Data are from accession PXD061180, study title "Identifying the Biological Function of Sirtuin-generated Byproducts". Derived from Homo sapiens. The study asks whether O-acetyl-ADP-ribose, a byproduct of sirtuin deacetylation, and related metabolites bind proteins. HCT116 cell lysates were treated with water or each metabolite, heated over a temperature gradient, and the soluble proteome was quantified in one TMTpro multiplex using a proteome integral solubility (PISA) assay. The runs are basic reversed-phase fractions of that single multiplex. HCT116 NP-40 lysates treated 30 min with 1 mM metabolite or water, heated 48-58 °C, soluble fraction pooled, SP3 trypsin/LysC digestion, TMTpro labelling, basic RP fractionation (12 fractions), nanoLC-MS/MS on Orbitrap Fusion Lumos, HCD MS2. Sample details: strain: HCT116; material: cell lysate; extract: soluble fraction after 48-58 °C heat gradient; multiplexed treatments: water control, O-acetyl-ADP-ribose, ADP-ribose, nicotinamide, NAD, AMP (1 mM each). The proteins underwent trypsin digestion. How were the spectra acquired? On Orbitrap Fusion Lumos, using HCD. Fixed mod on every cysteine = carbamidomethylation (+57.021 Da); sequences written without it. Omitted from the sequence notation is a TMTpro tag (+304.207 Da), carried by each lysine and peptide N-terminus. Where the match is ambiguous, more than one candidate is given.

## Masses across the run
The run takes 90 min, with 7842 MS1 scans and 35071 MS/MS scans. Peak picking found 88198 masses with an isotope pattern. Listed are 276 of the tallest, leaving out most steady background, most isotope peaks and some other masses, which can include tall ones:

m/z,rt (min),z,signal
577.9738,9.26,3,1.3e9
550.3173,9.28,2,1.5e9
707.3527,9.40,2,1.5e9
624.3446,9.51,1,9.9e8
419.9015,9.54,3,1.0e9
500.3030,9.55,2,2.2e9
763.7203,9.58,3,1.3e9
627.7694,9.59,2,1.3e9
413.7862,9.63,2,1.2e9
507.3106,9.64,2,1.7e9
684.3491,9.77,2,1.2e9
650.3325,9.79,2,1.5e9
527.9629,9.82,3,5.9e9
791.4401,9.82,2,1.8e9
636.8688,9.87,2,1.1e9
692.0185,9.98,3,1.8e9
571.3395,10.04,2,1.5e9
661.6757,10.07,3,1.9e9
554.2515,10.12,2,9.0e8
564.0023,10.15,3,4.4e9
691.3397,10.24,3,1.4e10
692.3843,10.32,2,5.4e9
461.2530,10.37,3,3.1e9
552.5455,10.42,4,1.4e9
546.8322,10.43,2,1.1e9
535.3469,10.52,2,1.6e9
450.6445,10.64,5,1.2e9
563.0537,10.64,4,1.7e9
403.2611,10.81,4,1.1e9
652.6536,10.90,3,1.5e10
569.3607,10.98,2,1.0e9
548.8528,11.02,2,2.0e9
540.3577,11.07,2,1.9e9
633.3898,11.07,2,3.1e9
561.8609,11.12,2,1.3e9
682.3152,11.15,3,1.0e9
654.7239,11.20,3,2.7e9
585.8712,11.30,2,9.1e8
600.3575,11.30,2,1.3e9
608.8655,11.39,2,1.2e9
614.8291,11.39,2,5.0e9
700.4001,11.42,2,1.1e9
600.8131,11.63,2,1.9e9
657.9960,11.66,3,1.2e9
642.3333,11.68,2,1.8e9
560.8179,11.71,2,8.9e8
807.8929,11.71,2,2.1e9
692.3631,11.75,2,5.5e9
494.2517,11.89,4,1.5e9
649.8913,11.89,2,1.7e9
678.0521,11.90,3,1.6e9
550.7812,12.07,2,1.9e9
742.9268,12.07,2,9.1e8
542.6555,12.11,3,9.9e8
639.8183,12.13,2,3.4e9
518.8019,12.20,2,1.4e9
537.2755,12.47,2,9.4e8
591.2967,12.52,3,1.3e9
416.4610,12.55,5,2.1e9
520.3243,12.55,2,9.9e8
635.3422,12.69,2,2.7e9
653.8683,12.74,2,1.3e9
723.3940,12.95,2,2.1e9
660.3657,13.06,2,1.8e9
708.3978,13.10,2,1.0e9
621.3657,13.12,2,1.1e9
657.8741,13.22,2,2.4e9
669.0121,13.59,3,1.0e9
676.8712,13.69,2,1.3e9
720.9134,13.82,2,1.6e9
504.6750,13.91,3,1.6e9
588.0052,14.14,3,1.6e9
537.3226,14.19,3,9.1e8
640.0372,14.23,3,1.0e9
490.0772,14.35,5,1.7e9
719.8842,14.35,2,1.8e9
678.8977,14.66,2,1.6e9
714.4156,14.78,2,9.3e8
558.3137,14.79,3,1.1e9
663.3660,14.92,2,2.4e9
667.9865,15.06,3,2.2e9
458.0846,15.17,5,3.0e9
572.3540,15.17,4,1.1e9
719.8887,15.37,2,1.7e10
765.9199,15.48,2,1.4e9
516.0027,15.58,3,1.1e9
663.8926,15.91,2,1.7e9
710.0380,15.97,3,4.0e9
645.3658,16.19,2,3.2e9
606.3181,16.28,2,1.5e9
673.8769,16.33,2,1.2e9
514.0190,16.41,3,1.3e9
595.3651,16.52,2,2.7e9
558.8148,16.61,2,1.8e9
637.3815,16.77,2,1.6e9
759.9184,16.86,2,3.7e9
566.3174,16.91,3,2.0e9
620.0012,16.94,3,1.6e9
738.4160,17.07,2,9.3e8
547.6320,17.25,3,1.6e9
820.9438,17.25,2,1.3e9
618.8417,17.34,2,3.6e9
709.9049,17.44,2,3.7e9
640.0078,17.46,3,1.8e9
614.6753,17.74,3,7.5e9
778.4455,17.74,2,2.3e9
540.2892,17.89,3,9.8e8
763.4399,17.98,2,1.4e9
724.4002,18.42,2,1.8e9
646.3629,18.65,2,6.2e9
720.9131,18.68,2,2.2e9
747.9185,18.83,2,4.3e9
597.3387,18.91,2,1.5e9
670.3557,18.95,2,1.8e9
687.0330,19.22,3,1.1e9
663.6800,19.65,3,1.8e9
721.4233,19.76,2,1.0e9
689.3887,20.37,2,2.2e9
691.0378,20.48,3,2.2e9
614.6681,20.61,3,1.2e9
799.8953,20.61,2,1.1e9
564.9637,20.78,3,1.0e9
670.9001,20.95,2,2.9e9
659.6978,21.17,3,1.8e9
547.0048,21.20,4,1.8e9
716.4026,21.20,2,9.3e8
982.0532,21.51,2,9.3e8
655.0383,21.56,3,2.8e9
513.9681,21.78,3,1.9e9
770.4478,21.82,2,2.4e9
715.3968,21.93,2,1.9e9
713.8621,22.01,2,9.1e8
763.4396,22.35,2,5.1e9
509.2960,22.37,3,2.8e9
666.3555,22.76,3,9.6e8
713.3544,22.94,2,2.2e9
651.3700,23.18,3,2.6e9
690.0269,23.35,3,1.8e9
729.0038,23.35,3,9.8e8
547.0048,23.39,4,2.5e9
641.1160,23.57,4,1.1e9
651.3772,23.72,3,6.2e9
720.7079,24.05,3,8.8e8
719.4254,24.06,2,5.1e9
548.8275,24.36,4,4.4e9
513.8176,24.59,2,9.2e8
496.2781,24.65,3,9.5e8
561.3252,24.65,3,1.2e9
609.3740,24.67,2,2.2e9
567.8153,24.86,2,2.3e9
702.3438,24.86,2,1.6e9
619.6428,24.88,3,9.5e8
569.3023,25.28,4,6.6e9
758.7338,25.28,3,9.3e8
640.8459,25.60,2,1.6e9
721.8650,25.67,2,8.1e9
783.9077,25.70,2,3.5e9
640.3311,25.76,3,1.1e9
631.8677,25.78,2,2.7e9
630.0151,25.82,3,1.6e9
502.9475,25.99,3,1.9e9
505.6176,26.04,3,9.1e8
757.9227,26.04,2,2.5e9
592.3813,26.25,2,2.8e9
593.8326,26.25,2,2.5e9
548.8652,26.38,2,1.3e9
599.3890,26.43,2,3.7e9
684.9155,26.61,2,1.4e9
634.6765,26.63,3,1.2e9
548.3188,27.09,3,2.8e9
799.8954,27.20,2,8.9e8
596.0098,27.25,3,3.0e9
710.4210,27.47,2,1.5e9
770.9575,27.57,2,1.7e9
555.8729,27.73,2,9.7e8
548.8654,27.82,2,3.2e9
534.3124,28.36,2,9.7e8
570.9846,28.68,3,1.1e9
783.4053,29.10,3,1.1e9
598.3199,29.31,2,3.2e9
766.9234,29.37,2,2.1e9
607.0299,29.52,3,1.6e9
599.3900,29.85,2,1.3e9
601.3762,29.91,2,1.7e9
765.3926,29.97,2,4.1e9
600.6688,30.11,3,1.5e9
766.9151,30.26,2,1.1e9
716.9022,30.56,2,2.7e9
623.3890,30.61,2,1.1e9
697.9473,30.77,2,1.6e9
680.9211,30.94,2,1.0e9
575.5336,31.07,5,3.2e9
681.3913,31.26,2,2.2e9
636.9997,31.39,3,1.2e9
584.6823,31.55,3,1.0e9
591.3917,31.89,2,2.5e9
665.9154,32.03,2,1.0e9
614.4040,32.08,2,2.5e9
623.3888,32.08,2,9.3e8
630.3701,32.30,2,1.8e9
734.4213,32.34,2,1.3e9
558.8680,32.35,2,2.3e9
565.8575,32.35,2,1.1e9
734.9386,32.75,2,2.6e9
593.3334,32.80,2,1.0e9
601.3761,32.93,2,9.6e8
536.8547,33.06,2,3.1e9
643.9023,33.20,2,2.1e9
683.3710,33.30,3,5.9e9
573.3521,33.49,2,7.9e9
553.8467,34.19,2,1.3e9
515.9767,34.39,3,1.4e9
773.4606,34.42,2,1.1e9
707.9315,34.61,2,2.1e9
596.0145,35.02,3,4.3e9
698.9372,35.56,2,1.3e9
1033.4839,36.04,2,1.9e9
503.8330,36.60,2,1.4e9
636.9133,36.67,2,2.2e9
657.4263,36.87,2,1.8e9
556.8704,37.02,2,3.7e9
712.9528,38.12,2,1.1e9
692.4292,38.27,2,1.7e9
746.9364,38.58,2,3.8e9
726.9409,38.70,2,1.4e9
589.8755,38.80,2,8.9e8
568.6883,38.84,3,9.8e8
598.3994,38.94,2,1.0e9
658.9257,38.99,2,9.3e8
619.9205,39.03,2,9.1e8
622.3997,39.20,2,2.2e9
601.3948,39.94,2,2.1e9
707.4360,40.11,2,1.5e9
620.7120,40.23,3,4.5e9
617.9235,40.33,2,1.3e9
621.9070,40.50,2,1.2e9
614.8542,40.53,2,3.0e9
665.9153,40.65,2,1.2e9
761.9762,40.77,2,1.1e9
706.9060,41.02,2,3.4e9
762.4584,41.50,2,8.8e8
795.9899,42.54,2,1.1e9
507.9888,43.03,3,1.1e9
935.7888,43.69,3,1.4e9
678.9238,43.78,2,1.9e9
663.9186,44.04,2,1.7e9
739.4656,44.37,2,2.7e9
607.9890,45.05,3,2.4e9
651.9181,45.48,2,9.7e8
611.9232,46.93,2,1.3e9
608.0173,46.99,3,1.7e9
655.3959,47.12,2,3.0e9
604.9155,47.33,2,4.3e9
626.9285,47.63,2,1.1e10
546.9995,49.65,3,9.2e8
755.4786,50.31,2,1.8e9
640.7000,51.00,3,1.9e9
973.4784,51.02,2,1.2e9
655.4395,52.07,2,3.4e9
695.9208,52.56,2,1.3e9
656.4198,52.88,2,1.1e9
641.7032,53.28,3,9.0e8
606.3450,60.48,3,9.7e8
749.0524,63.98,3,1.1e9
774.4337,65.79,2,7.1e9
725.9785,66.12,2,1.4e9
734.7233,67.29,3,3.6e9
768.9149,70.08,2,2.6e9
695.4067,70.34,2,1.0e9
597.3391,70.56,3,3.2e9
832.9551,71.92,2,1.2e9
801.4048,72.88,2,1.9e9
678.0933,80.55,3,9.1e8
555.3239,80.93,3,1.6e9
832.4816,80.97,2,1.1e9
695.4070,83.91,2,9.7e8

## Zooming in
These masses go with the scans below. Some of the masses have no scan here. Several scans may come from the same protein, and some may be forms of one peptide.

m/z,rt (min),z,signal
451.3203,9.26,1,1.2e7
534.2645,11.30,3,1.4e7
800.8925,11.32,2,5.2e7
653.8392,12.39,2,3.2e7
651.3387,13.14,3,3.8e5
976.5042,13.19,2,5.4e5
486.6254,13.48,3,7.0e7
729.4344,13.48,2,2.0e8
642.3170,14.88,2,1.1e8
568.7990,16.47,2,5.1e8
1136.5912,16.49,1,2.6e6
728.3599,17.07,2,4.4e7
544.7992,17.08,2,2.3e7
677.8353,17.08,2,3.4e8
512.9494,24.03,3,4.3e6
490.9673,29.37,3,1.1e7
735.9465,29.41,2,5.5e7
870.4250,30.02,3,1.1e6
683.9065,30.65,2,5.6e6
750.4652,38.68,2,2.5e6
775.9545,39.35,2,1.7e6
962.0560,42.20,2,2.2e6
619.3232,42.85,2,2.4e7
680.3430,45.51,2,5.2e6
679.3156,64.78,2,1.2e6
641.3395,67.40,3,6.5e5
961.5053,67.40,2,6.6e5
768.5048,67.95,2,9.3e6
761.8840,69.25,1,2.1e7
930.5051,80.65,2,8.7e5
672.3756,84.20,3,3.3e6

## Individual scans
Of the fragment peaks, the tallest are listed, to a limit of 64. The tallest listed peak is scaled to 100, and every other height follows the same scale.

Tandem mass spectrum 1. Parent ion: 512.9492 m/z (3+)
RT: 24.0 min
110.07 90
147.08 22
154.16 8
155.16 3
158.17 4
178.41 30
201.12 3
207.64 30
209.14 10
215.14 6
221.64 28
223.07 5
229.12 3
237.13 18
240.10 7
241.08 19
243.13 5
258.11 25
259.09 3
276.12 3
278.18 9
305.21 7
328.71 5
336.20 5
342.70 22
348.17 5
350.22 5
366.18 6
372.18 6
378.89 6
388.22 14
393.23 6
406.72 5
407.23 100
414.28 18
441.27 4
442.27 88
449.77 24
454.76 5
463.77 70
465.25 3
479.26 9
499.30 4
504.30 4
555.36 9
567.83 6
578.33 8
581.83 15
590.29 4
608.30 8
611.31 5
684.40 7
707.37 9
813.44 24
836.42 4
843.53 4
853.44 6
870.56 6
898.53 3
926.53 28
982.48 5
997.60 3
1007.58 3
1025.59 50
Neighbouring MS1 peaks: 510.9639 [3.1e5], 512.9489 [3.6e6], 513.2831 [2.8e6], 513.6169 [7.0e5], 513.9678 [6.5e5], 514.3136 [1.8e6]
Ion assignments:
407.23: b4²⁺
110.07: imm H
442.27: b1
463.77: b5²⁺
1025.59: b6
926.53: b5
221.64: b1²⁺
258.11: y2-H2O
813.44: b4
342.70: b3²⁺
147.08: y1
414.28: a1
237.13: VH internal
581.83: b7²⁺
209.14: VH-CO internal
707.37: y6-NH3
278.18: b2²⁺
479.26: EIVH internal
555.36: b2
684.40: b3
305.21: cleaved tag
853.44: y7
215.14: LE-CO internal
372.18: LEE internal
366.18: HVE internal
350.22: IVH internal
454.76: b5-H2O²⁺
243.13: LE internal
611.31: y5
982.48: y8
348.17: HVE-H2O internal
336.20: VHV internal
836.42: y7-NH3
504.30: b6-H2O²⁺
259.09: y2-NH3
465.25: VHVE internal
276.12: y2
201.12: VE-CO internal
898.53: a5
997.60: a6
1007.58: b6-H2O
229.12: VE internal
ID: HLEEIVHVEQ - 99%

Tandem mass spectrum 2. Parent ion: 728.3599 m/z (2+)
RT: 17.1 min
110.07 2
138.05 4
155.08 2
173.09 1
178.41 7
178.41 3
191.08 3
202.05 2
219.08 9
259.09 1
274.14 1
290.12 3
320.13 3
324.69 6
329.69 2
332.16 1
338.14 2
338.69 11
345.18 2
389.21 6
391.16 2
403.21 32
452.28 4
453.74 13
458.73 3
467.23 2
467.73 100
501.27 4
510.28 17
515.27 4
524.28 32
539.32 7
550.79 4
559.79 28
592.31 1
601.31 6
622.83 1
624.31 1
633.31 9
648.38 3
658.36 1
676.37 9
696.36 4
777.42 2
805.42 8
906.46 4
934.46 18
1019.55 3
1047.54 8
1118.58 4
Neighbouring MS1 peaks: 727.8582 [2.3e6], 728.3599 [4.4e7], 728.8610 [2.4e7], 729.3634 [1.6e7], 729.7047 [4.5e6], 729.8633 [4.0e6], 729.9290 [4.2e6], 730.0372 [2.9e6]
Ion assignments:
467.73: b5²⁺
524.28: b6²⁺
559.79: b7²⁺
934.46: b5
219.08: AM(ox) internal
676.37: b3
633.31: b8²⁺
805.42: b4
1047.54: b6
539.32: b2
1118.58: b7
696.36: parent-CH4SO²⁺
452.28: b1
906.46: a5
515.27: b6-H2O²⁺
550.79: b7-H2O²⁺
458.73: b5-H2O²⁺
1019.55: a6
320.13: y3-H2O
191.08: AM(ox)-CO internal
648.38: a3
290.12: AM(ox)A internal
338.14: y3
110.07: imm H
777.42: a4
345.18: y4-CH4SO
391.16: y4-H2O
332.16: IAM(ox) internal
173.09: y2-H2O
658.36: b3-H2O
259.09: EE internal
274.14: y3-CH4SO
624.31: b8-H2O²⁺
ID: FSHEEIAM(ox)AT - 99%

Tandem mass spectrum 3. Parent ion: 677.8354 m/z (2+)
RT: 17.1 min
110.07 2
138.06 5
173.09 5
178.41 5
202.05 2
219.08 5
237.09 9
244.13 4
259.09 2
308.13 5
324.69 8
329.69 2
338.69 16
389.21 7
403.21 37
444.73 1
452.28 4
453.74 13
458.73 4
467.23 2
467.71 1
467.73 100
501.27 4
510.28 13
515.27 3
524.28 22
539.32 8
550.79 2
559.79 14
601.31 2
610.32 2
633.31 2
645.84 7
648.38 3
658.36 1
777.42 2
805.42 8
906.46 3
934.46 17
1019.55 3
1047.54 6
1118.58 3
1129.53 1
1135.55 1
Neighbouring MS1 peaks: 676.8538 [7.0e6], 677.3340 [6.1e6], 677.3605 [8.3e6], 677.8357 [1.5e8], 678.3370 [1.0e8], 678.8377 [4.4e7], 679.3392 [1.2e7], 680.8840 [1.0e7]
Compared with scan 2, the neutral mass is about 101.05 Da lighter. The two peak together, so the shorter may have broken off the longer in the ion source. Shared peaks include that scan's b4, b5, b5²⁺, b6, b6²⁺, b7, b7²⁺ and b8²⁺. Moved by the same mass: scan 2's y3 to 237.09 (y2 here).
Ion assignments:
467.73: b5²⁺
403.21: b4²⁺
524.28: b6²⁺
934.46: b5
559.79: b7²⁺
237.09: y2
805.42: b4
539.32: b2
645.84: parent-CH4SO²⁺
1047.54: b6
219.08: y2-H2O
308.13: y3
173.09: y2-CH4SO
452.28: b1
458.73: b5-H2O²⁺
244.13: y3-CH4SO
648.38: a3
906.46: a5
1019.55: a6
515.27: b6-H2O²⁺
1118.58: b7
110.07: imm H
633.31: b8²⁺
550.79: b7-H2O²⁺
777.42: a4
259.09: EE internal
658.36: b3-H2O
ID: FSHEEIAM(ox)A - 99%

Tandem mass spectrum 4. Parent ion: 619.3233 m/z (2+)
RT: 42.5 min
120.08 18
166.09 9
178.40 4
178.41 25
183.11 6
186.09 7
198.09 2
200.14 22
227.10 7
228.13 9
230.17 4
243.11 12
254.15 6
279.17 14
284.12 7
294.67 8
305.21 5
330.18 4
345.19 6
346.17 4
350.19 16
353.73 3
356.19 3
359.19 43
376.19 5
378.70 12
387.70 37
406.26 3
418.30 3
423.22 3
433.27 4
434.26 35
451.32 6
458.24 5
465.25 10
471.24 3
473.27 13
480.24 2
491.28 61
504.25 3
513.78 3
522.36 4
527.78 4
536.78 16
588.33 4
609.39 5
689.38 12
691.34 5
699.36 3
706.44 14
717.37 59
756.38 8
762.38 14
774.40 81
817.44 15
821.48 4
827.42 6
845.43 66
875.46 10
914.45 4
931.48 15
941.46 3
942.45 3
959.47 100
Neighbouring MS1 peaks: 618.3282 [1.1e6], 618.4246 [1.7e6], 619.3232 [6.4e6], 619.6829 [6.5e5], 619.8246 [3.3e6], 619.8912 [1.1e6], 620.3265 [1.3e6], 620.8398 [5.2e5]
Ion assignments:
959.47: b7
774.40: b5
845.43: b6
491.28: b2
717.37: b4
434.26: b1
200.14: NL-CO internal
120.08: imm F
931.48: a7
817.44: a6
279.17: y2
473.27: b2-H2O
243.11: GAN internal
689.38: a4
166.09: y1
228.13: NL internal
756.38: b5-H2O
284.12: GPE internal
227.10: PE internal
186.09: AN internal
827.42: b6-H2O
305.21: cleaved tag
376.19: y3-NH3
588.33: b3
941.46: b7-H2O
699.36: b4-H2O
356.19: GANL internal
406.26: a1
942.45: b7-NH3
504.25: y5-NH3
ID: EGPEGANLF - 99%

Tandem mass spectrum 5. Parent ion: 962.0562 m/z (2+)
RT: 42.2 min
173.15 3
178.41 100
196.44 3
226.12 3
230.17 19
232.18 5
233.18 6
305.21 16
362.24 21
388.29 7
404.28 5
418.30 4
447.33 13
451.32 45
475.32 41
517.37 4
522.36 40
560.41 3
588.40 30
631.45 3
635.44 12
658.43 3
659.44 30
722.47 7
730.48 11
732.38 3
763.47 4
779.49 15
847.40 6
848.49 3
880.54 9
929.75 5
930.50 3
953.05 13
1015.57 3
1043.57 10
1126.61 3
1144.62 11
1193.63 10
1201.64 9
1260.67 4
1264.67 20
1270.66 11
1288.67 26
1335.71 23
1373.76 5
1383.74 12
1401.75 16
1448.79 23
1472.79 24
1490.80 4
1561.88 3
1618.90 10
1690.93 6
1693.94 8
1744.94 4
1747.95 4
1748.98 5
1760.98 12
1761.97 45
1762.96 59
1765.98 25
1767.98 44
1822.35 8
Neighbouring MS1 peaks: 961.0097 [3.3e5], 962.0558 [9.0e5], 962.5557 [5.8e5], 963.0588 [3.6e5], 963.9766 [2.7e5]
Ion assignments:
451.32: y1
475.32: b2
522.36: y2
659.44: b4
588.40: b3
1288.67: b11
1472.79: b13
1335.71: y11
1448.79: y12
362.24: b1
1264.67: y10
305.21: cleaved tag
1401.75: b12
779.49: y5
953.05: parent-H2O²⁺
447.33: a2
1383.74: b12-H2O
635.44: y3
730.48: b5
1270.66: b11-H2O
1144.62: b9
1193.63: y9
1043.57: b8
1201.64: b10
880.54: y6
722.47: y4
1373.76: a12
1260.67: a11
1561.88: y13
560.41: a3
1015.57: a8
1126.61: b9-H2O
631.45: a4
ID: GILAAD(-h2o)ESTGSIAK - 40% / GILAADES(-h2o)TGSIAK - 25% / GILAADE(-h2o)STGSIAK - 20%
The fragments leave the site open.

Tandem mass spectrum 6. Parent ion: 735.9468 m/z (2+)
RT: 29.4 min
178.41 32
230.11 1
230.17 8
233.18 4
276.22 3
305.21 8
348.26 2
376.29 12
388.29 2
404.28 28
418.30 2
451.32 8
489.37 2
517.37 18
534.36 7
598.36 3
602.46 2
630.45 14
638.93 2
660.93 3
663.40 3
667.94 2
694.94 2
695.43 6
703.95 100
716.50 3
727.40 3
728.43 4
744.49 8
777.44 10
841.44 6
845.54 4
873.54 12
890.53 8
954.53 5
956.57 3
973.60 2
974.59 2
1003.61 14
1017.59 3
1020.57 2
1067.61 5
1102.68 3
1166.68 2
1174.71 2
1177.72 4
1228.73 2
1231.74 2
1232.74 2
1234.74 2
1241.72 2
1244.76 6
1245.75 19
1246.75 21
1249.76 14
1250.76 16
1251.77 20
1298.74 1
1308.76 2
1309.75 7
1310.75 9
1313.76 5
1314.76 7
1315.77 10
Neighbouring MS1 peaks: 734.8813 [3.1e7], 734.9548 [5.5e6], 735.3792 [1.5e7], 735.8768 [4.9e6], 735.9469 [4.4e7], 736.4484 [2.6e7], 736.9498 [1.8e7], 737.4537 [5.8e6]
Ion assignments:
703.95: parent-CH4SO²⁺
404.28: b1
517.37: b2
1003.61: y6-CH4SO
630.45: b3
376.29: a1
873.54: b5
777.44: y4-CH4SO
451.32: y1
744.49: b4
890.53: y5-CH4SO
305.21: cleaved tag
534.36: y2-CH4SO
841.44: y4
1067.61: y6
954.53: y5
845.54: a5
663.40: y3-CH4SO
598.36: y2
956.57: b6-CH4SO
716.50: a4
727.40: y3
602.46: a3
489.37: a2
1020.57: b6
ID: VLLNEM(ox)K - 99%

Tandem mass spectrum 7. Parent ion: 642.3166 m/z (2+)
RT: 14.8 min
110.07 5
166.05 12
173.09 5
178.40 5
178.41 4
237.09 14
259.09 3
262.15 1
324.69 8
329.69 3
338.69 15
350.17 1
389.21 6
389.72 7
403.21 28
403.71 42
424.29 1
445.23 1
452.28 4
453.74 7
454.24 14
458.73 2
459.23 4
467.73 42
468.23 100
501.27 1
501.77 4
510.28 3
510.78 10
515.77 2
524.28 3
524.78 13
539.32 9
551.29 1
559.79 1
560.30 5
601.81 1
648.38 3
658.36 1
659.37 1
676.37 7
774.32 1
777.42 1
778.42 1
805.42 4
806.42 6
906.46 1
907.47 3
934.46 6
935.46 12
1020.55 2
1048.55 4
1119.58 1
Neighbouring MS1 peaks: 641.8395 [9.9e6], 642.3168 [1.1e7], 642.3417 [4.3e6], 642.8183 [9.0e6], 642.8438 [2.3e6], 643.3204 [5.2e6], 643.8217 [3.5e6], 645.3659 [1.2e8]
Against scan 3, this peptide measures about 71.04 Da lighter. The peaks in common include scan 3's b1, b2, b4, b4²⁺, b5, b5²⁺, b6²⁺ and b7²⁺. Shifted by that mass: scan 3's y2 to 166.05 (y1 here), y3 to 237.09 (y2 here).
Ion assignments:
467.73: b5²⁺
403.21: b4²⁺
237.09: y2
166.05: y1
539.32: b2
676.37: b3
934.46: b5
173.09: y2-CH4SO
110.07: imm H
452.28: b1
805.42: b4
524.28: b6²⁺
648.38: a3
458.73: b5-H2O²⁺
350.17: y3
906.46: a5
777.42: a4
424.29: a1
658.36: b3-H2O
559.79: b7²⁺
ID: FSHEEIAM(ox) - 99%

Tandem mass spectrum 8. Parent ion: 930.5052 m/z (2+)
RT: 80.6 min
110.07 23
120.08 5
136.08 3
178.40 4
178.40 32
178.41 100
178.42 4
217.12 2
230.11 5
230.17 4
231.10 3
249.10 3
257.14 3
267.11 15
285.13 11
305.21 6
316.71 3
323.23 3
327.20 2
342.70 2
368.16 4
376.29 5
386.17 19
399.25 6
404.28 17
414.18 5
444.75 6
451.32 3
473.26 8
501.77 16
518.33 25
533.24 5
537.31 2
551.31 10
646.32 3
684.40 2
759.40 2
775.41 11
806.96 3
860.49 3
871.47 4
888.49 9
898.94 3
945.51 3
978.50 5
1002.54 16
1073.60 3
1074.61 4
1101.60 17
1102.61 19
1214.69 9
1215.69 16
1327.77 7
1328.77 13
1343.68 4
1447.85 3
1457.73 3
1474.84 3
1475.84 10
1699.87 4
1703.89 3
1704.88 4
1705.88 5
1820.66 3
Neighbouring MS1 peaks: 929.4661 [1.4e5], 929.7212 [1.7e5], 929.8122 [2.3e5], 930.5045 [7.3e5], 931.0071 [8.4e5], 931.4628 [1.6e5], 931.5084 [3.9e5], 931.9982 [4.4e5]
Ion assignments:
518.33: b2
110.07: imm H
1102.61: b8 iso1
386.17: y3
1101.60: b8
404.28: b1
1002.54: b7
775.41: b4
1214.69: b9
888.49: b5
1327.77: b10
305.21: cleaved tag
533.24: y4
376.29: a1
120.08: imm F
414.18: FHE internal
368.16: y3-H2O
871.47: b5-NH3
646.32: y5
945.51: b6
1474.84: b11
231.10: y2-H2O
1073.60: a8
860.49: a5
327.20: IGGV internal
759.40: y6
ID: VNPCIGGVILFHET - 99%

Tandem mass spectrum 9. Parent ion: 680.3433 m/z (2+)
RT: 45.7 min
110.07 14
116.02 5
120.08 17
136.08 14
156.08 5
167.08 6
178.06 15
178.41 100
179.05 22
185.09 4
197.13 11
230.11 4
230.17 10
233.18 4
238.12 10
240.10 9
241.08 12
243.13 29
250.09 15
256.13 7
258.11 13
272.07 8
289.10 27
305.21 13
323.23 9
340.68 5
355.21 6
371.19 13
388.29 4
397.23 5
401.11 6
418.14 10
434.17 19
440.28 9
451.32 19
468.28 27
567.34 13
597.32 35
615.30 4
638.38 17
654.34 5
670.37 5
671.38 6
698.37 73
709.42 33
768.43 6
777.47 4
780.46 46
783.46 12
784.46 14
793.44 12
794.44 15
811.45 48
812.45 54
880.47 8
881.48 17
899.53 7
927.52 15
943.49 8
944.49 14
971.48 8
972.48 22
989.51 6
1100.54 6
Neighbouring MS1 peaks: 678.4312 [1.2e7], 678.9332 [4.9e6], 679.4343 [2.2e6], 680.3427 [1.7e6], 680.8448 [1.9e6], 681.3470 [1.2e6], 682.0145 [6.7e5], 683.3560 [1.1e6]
Ion assignments:
698.37: b3
811.45: b4
597.32: b2
243.13: y2-H2O
468.28: b1
136.08: imm Y
371.19: y3-H2O
305.21: cleaved tag
783.46: a4
793.44: b4-H2O
418.14: CQE internal
440.28: a1
971.48: b5
943.49: a5
670.37: a3
ID: YETLCQEL - 95%

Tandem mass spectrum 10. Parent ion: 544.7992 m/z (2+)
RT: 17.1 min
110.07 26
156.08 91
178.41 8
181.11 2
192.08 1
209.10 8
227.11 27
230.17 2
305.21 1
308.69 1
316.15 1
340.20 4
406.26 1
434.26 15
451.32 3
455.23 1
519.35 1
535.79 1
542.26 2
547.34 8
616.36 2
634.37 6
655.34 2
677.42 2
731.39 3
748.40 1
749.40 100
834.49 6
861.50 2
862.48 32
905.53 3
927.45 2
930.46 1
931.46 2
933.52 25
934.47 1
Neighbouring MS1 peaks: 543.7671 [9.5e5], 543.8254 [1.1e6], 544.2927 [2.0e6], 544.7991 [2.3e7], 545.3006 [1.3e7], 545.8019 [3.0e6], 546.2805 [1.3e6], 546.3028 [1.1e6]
Ion assignments:
749.40: b4
156.08: y1
862.48: b5
227.11: y2
110.07: imm H
933.52: b6
434.26: b1
547.34: b2
209.10: y2-H2O
634.37: b3
834.49: a5
340.20: y3
731.39: b4-H2O
905.53: a6
616.36: b3-H2O
655.34: y6
542.26: y5
455.23: y4
406.26: a1
305.21: cleaved tag
316.15: LSD internal
519.35: a2
535.79: parent-H2O²⁺
ID: ELSDIAH - 99%

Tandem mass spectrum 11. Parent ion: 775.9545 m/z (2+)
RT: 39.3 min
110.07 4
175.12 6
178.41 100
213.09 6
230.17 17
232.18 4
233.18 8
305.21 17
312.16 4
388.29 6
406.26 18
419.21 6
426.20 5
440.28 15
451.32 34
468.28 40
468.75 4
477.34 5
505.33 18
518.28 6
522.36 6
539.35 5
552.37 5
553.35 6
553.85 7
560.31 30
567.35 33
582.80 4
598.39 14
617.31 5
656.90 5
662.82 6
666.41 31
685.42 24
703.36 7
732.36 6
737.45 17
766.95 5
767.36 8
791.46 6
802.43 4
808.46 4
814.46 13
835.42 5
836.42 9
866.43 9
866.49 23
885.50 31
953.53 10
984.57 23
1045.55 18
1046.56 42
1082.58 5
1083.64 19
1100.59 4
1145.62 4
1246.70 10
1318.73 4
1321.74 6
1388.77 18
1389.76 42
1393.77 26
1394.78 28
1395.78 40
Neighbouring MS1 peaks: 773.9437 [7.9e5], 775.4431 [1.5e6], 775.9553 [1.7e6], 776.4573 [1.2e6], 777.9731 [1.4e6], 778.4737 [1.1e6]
Ion assignments:
468.28: b1
451.32: y1
567.35: b2
885.50: y5
666.41: b3
685.42: y3
984.57: y6
866.49: b5
1083.64: y7
737.45: b4
305.21: cleaved tag
440.28: a1
598.39: y2
814.46: y4
953.53: b6
539.35: a2
766.95: parent-H2O²⁺
1082.58: b7-H2O
1100.59: b7
ID: YVVAESFK - 99%

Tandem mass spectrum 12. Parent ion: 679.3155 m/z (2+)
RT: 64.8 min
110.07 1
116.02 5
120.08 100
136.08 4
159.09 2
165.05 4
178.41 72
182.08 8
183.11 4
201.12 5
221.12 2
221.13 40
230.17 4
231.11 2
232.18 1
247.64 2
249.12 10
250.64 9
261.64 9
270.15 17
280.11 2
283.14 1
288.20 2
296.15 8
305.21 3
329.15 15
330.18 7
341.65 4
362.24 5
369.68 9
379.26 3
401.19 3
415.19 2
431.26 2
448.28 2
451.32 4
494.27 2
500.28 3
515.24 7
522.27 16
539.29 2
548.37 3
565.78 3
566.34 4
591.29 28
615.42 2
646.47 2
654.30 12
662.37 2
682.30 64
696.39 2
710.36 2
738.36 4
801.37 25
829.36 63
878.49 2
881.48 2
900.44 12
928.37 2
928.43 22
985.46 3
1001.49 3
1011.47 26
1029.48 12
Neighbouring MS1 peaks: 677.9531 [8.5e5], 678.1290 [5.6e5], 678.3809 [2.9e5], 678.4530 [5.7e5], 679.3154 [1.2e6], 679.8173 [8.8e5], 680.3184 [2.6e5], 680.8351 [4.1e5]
Ion assignments:
120.08: imm F
682.30: b3
829.36: b4
221.13: TF-CO internal
1011.47: b6-H2O
801.37: a4
928.43: b5
522.27: b2
329.15: y2
1029.48: b6
654.30: a3
900.44: a5
249.12: TF internal
182.08: y1
362.24: b1
201.12: VT internal
183.11: VT-H2O internal
136.08: imm Y
1001.49: a6
305.21: cleaved tag
494.27: a2
231.11: TF-H2O internal
ID: GCCFVTFY - 99%

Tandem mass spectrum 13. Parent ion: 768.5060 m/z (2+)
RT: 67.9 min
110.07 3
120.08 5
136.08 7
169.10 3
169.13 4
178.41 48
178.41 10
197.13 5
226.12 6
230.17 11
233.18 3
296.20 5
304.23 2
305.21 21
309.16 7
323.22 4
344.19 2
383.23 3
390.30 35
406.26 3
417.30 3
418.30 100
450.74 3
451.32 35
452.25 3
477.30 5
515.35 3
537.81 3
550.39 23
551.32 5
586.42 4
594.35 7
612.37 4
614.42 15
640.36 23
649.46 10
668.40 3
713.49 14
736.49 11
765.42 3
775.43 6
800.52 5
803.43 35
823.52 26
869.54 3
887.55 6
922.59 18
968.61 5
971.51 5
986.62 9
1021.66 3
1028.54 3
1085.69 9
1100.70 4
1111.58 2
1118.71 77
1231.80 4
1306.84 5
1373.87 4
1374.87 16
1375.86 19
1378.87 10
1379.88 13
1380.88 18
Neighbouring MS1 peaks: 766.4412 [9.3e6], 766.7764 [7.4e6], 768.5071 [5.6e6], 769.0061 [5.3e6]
Ion assignments:
418.30: b1
1118.71: y8
390.30: a1
451.32: y1
823.52: y5
550.39: y2
305.21: cleaved tag
922.59: y6
614.42: b3
713.49: b4
736.49: y4
649.46: y3
986.62: b7
1085.69: b8
887.55: b6
197.13: PV internal
800.52: b5
968.61: b7-H2O
296.20: PVV internal
586.42: a3
1100.70: y8-H2O
169.13: PV-CO internal
1021.66: y7
869.54: b6-H2O
383.23: PVVS internal
515.35: b2
ID: LPVVSSVVK - 99%

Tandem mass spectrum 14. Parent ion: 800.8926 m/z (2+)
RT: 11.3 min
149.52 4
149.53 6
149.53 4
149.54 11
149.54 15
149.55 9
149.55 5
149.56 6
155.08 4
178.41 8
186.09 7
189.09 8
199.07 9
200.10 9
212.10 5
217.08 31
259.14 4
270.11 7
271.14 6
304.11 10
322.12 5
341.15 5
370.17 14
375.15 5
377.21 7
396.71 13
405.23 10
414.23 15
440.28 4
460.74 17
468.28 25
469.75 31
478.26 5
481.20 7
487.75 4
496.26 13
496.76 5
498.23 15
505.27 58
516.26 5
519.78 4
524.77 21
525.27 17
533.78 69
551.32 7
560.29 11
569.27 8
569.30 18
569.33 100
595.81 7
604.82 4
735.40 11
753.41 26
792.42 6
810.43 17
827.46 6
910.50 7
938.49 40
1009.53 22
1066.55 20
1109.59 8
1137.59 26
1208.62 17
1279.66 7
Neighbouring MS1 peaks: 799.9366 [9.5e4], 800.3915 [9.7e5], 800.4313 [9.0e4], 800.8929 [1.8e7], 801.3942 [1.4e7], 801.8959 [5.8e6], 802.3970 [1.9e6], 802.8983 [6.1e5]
Ion assignments:
569.33: b2
938.49: b6
217.08: y2-H2O
753.41: b4
1137.59: b9
468.28: b1
1009.53: b7
1066.55: b8
810.43: b5
1208.62: b10
498.23: PSGQAG internal
370.17: PSGQ internal
735.40: b4-H2O
304.11: y3-H2O
200.10: QA internal
1109.59: a9
910.50: a6
186.09: GQ internal
551.32: b2-H2O
1279.66: b11
271.14: AGAA internal
792.42: b5-H2O
322.12: y3
375.15: y4-H2O
440.28: a1
ID: YTPSGQAGAAASES - 99%

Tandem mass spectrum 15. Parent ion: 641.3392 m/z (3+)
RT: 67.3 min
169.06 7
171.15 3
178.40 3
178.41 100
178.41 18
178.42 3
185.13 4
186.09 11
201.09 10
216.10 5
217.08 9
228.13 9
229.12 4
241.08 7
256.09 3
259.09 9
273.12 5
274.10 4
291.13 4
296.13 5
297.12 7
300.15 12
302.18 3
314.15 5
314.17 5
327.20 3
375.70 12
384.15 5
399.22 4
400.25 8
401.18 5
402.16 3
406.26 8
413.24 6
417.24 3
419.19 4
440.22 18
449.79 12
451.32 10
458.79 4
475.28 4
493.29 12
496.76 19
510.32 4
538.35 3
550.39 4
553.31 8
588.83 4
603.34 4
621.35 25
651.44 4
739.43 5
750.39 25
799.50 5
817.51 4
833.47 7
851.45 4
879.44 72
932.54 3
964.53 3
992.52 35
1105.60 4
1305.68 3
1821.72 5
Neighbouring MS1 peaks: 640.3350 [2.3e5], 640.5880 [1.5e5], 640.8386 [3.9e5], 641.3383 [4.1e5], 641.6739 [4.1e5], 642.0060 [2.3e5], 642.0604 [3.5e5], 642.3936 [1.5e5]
Ion assignments:
879.44: b5
992.52: b6
750.39: b4
621.35: b3
300.15: AEV internal
493.29: b2
217.08: y2-NH3
406.26: b1
413.24: LAEV internal
216.10: y2-H2O
314.17: LAE internal
314.15: QGQ internal
273.12: y3-H2O
401.18: y4-H2O
1105.60: b7
419.19: y4
291.13: y3
851.45: a5
475.28: b2-H2O
399.22: AEVV internal
274.10: y3-NH3
603.34: b3-H2O
327.20: VVQ internal
964.53: a6
402.16: y4-NH3
1305.68: b9
ID: TSQEELLAEVVQGQS - 99%

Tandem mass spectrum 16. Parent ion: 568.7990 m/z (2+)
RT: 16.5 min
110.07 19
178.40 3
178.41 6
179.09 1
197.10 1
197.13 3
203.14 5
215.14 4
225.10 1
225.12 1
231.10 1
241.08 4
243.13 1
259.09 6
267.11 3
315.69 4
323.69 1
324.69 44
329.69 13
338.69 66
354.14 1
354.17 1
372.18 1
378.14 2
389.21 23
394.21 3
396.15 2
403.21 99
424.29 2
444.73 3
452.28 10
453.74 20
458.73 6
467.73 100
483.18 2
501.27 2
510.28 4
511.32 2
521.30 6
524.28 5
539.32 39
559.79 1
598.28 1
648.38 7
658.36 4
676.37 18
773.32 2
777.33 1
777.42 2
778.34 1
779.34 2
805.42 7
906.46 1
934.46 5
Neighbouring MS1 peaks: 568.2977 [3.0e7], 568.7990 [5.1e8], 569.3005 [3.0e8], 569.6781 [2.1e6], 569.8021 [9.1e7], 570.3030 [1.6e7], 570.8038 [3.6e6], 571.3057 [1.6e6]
Compared with scan 7, the neutral mass is about 147.04 Da lighter. Shared peaks include that scan's b1, b2, b3, b4, b4²⁺, b5, b5²⁺ and b6²⁺. Moved by the same mass: that scan's y3 to 203.14 (y2 here).
Ion assignments:
467.73: b5²⁺
403.21: b4²⁺
539.32: b2
110.07: imm H
676.37: b3
452.28: b1
648.38: a3
805.42: b4
259.09: EE internal
458.73: b5-H2O²⁺
521.30: b2-H2O
934.46: b5
524.28: b6²⁺
203.14: y2
658.36: b3-H2O
215.14: EI-CO internal
241.08: EE-H2O internal
394.21: b4-H2O²⁺
267.11: HE internal
424.29: a1
777.42: a4
511.32: a2
396.15: HEE internal
483.18: SHEE internal
378.14: HEE-H2O internal
231.10: EE-CO internal
243.13: EI internal
225.10: SH internal
559.79: parent-H2O²⁺
354.14: SHE internal
197.10: SH-CO internal
598.28: y5
354.17: EEI-H2O internal
372.18: EEI internal
225.12: EI-H2O internal
906.46: a5
ID: FSHEEIA - 98%

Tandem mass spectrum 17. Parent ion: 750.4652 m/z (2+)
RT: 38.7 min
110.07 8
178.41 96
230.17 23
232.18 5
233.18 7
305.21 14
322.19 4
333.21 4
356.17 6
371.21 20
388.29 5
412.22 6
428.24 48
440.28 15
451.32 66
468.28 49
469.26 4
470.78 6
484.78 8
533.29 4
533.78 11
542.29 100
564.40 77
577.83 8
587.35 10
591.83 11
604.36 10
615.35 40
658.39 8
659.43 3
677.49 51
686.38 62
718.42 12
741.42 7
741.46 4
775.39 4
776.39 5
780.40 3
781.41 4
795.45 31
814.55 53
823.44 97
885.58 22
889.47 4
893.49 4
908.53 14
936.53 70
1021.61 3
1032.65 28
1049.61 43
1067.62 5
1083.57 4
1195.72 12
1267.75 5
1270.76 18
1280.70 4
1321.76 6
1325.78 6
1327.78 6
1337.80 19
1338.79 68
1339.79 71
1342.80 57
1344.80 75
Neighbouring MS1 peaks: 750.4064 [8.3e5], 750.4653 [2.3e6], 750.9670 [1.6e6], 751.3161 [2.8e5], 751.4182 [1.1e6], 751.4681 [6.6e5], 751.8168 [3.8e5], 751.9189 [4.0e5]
Ion assignments:
823.44: b4
564.40: y2
936.53: b5
451.32: y1
686.38: b3
814.55: y4
677.49: y3
468.28: b1
1049.61: b6
615.35: b2
795.45: a4
1032.65: y6
885.58: y5
440.28: a1
305.21: cleaved tag
908.53: a5
587.35: a2
110.07: imm H
658.39: a3
412.22: b4²⁺
356.17: FAH internal
469.26: FAHI internal
741.46: parent-H2O²⁺
322.19: AHI internal
1021.61: a6
ID: YFAHIIK - 99%

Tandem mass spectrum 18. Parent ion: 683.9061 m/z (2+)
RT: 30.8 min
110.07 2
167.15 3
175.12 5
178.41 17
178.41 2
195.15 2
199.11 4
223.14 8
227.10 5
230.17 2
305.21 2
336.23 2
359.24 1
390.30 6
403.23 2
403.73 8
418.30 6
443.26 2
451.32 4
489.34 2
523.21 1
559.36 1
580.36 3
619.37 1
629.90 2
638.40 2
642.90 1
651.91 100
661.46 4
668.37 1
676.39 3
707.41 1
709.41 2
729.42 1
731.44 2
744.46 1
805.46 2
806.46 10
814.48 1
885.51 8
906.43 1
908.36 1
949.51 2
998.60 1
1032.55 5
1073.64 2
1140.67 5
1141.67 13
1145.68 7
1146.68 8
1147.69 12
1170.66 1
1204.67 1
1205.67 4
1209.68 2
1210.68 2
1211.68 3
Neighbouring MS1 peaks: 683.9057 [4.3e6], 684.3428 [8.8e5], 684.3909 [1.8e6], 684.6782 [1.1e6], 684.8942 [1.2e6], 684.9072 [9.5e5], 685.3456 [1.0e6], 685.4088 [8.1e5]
Ion assignments:
651.91: parent-CH4SO²⁺
885.51: y9-CH4SO
390.30: a1
418.30: b1
175.12: y1
443.26: y4-NH3
949.51: y9
731.44: y7
305.21: cleaved tag
489.34: b2
359.24: y3
559.36: y5
814.48: y8-CH4SO
707.41: b4
744.46: b5-CH4SO
ID: IAM(ox)ATVTALR - 90%

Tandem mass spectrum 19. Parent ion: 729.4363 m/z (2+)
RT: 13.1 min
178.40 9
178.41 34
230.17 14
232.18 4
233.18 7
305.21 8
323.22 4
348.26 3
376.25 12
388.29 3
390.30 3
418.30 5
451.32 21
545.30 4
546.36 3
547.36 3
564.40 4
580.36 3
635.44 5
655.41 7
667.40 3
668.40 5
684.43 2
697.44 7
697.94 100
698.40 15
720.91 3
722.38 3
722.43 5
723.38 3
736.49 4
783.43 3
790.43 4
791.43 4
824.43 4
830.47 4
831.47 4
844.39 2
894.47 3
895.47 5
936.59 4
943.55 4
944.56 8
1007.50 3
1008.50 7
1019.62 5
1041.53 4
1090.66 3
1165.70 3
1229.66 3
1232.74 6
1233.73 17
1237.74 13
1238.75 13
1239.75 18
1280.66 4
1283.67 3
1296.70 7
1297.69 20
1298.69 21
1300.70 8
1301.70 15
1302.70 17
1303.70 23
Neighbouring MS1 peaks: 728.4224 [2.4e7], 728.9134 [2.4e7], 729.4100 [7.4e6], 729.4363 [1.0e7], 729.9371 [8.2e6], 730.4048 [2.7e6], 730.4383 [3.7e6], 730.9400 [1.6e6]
Ion assignments:
451.32: y1
376.25: b1
305.21: cleaved tag
697.44: parent-CH4SO²⁺
635.44: y3
736.49: y4
564.40: y2
943.55: b7-CH4SO
830.47: b6-CH4SO
348.26: a1
722.38: b4
894.47: b6
ID: AM(ox)AQTAIK - 90%

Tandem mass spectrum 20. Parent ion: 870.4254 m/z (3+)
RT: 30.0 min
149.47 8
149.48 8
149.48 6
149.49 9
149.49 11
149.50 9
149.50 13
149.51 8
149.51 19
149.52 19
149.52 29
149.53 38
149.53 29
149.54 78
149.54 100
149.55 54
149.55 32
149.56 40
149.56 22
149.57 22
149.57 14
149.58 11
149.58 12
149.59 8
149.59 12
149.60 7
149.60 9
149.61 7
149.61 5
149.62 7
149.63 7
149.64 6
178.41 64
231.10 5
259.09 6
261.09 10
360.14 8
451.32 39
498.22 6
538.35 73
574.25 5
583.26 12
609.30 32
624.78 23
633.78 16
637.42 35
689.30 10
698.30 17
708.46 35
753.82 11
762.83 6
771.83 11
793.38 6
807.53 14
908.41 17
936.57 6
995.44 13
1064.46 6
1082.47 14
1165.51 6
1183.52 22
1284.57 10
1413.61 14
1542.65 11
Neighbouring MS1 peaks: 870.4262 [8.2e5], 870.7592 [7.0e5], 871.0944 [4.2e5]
Ion assignments:
538.35: y2
451.32: y1
708.46: y4
637.42: y3
609.30: b3
1183.52: b9
908.41: b6
1082.47: b8
807.53: y5
1413.61: b11
995.44: b7
1542.65: b12
1284.57: b10
360.14: TEE internal
936.57: y6
1165.51: b9-H2O
793.38: b5
1064.46: b8-H2O
ID: CGSPSDSSTTEEMEVAVSK - 99%

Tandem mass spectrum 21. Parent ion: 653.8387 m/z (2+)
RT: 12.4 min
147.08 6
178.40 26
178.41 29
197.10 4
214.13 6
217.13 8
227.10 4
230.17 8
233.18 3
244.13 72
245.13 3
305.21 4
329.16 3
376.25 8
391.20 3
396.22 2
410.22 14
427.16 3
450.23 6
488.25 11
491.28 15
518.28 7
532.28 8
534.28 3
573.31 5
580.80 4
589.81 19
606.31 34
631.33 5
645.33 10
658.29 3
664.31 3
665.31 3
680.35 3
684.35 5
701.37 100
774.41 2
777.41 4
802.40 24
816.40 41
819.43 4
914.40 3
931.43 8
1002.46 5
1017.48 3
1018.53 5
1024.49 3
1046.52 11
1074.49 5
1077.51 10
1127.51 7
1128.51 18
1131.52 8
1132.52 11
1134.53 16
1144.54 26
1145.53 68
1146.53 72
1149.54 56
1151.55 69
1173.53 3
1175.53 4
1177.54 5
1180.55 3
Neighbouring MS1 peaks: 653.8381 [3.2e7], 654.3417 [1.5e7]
Ion assignments:
701.37: y6
244.13: y2
816.40: y7
606.31: b3
802.40: b5-NH3
491.28: b2
410.22: b5²⁺
488.25: y4
1046.52: b7-NH3
645.33: parent-NH3²⁺
931.43: y8
532.28: b7²⁺
217.13: PF-CO internal
376.25: b1
450.23: b6-NH3²⁺
147.08: y1
214.13: GR internal
684.35: y6-NH3
227.10: y2-NH3
580.80: b8²⁺
819.43: b5
305.21: cleaved tag
329.16: DGR internal
914.40: y8-NH3
391.20: y3
245.13: PF internal
ID: ADDGRPFPQ - 99%

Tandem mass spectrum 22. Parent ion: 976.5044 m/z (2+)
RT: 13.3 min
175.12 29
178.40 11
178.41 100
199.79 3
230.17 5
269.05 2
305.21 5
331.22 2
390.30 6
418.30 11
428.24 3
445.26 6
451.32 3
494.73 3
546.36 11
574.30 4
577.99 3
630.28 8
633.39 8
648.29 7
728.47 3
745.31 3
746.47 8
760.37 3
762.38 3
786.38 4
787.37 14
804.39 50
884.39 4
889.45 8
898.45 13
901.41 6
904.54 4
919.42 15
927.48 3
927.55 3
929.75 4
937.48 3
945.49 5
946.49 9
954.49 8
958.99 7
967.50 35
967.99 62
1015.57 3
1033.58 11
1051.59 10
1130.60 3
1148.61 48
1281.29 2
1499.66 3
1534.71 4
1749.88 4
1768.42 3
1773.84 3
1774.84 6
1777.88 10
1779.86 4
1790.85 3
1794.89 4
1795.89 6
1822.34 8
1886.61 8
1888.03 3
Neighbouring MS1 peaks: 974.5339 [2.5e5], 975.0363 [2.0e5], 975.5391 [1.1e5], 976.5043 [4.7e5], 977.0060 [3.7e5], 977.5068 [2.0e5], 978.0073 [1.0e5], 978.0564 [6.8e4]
Ion assignments:
967.99: parent-NH3²⁺
804.39: y6
1148.61: b8
967.50: parent-H2O²⁺
175.12: y1
919.42: y7
787.37: y6-NH3
418.30: b1
546.36: b2
1033.58: b7
1777.88: b13
633.39: b3
746.47: b4
889.45: b13²⁺
445.26: y3
390.30: a1
901.41: y7-H2O
305.21: cleaved tag
1749.88: a13
574.30: y4
786.38: y6-H2O
1534.71: y13
904.54: b6
1015.57: b7-H2O
1130.60: b8-H2O
428.24: y3-NH3
728.47: b4-H2O
331.22: y2
ID: LQSIGTEN(deam)TEENRR - 99%

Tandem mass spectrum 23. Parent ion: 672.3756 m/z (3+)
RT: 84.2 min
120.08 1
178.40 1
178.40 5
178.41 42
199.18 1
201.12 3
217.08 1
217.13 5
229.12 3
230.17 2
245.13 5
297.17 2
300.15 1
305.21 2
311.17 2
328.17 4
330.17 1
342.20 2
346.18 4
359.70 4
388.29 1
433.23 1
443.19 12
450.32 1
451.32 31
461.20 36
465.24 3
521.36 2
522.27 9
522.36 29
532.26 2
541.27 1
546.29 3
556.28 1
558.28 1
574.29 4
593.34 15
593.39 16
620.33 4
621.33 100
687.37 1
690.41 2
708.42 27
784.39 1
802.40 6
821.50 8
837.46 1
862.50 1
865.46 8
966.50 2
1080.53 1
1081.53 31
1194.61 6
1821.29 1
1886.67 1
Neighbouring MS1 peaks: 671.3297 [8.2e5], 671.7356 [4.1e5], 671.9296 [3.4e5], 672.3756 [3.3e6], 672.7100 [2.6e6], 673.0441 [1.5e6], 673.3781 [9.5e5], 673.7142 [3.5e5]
Ion assignments:
621.33: b3
461.20: PFTD internal
451.32: y1
1081.53: b7
522.36: y2
708.42: y4
593.39: y3
593.34: a3
522.27: b2
865.46: b5
821.50: y5
1194.61: b8
217.13: PF-CO internal
245.13: PF internal
574.29: PFTDL internal
346.18: PFT internal
328.17: PFT-H2O internal
201.12: DL-CO internal
229.12: DL internal
465.24: b1
966.50: b6
305.21: cleaved tag
342.20: DLL internal
690.41: y4-H2O
330.17: TDL internal
217.08: TD internal
837.46: a5
300.15: LDA internal
120.08: imm F
687.37: PFTDLL internal
ID: CGVPFTDLLDAAK - 99%

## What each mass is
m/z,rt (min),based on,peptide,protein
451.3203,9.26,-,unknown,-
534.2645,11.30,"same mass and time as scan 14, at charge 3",YTPSGQAGAAASES,ALDOA
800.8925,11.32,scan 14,YTPSGQAGAAASES,ALDOA
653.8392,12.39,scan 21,ADDGRPFPQ,ALDOA
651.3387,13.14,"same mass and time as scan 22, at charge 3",LQSIGTEN(deam)TEENRR,ALDOA
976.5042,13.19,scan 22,LQSIGTEN(deam)TEENRR,ALDOA
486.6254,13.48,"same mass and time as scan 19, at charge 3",AM(ox)AQTAIK,CELF1
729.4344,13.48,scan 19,AM(ox)AQTAIK,CELF1
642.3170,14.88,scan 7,FSHEEIAM(ox),ALDOA
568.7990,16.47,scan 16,FSHEEIA,ALDOA
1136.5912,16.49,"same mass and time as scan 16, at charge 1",FSHEEIA,ALDOA
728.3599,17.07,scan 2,FSHEEIAM(ox)AT,ALDOA
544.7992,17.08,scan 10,ELSDIAH,ALDOA
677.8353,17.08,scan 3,FSHEEIAM(ox)A,ALDOA
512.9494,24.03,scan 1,HLEEIVHVEQ,AMPD2
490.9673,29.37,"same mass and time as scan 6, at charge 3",VLLNEM(ox)K,AMPD2
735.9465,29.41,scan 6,VLLNEM(ox)K,AMPD2
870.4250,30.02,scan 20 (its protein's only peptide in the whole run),CGSPSDSSTTEEMEVAVSK,AKT2 (rests on one peptide)
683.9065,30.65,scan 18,IAM(ox)ATVTALR,ALDOA (or a close relative)
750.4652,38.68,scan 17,YFAHIIK,AMPD2
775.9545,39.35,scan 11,YVVAESFK,EIF2B1
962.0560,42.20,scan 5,GILAAD(-h2o)ESTGSIAK (site uncertain),ALDOA
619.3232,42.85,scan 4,EGPEGANLF,CELF1 (or a close relative)
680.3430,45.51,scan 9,YETLCQEL,AMPD2
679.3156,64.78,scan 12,GCCFVTFY,CELF1 (or a close relative)
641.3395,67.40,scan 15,TSQEELLAEVVQGQS,ZC3H14
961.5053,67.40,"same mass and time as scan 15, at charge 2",TSQEELLAEVVQGQS,ZC3H14
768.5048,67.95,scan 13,LPVVSSVVK,ZC3H14
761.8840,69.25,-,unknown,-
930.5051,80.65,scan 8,VNPCIGGVILFHET,ALDOA
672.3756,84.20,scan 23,CGVPFTDLLDAAK,AMPD2

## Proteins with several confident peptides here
- Scans 1, 6, 9, 17 and 23: 5 peptides of AMP deaminase 2 (AMPD2, Q01433). These scans cover residues 176-188, 336-342, 387-396, 463-469 and 790-797 of its 825 residues.
- Scans 2, 3, 5, 7, 8, 10, 14, 16, 18, 21 and 22: 11 peptides of Fructose-bisphosphate aldolase A (ALDOA, P04075). These scans cover residues 15-21, 29-42, 44-57, 70-83, 88-96, 244-258 and 343-356 of its 364 residues. 1 of the peptides could also come from a close relative.
- Scans 4, 12 and 19: 3 peptides of CUGBP Elav-like family member 1 (CELF1, Q92879). These scans cover residues 60-67, 159-166 and 396-404 of its 486 residues. 2 of the peptides could also come from a close relative.
- Scans 13 and 15: 2 peptides of Zinc finger CCCH domain-containing protein 14 (ZC3H14, Q6PJT7). These scans cover residues 296-304 and 389-403 of its 736 residues.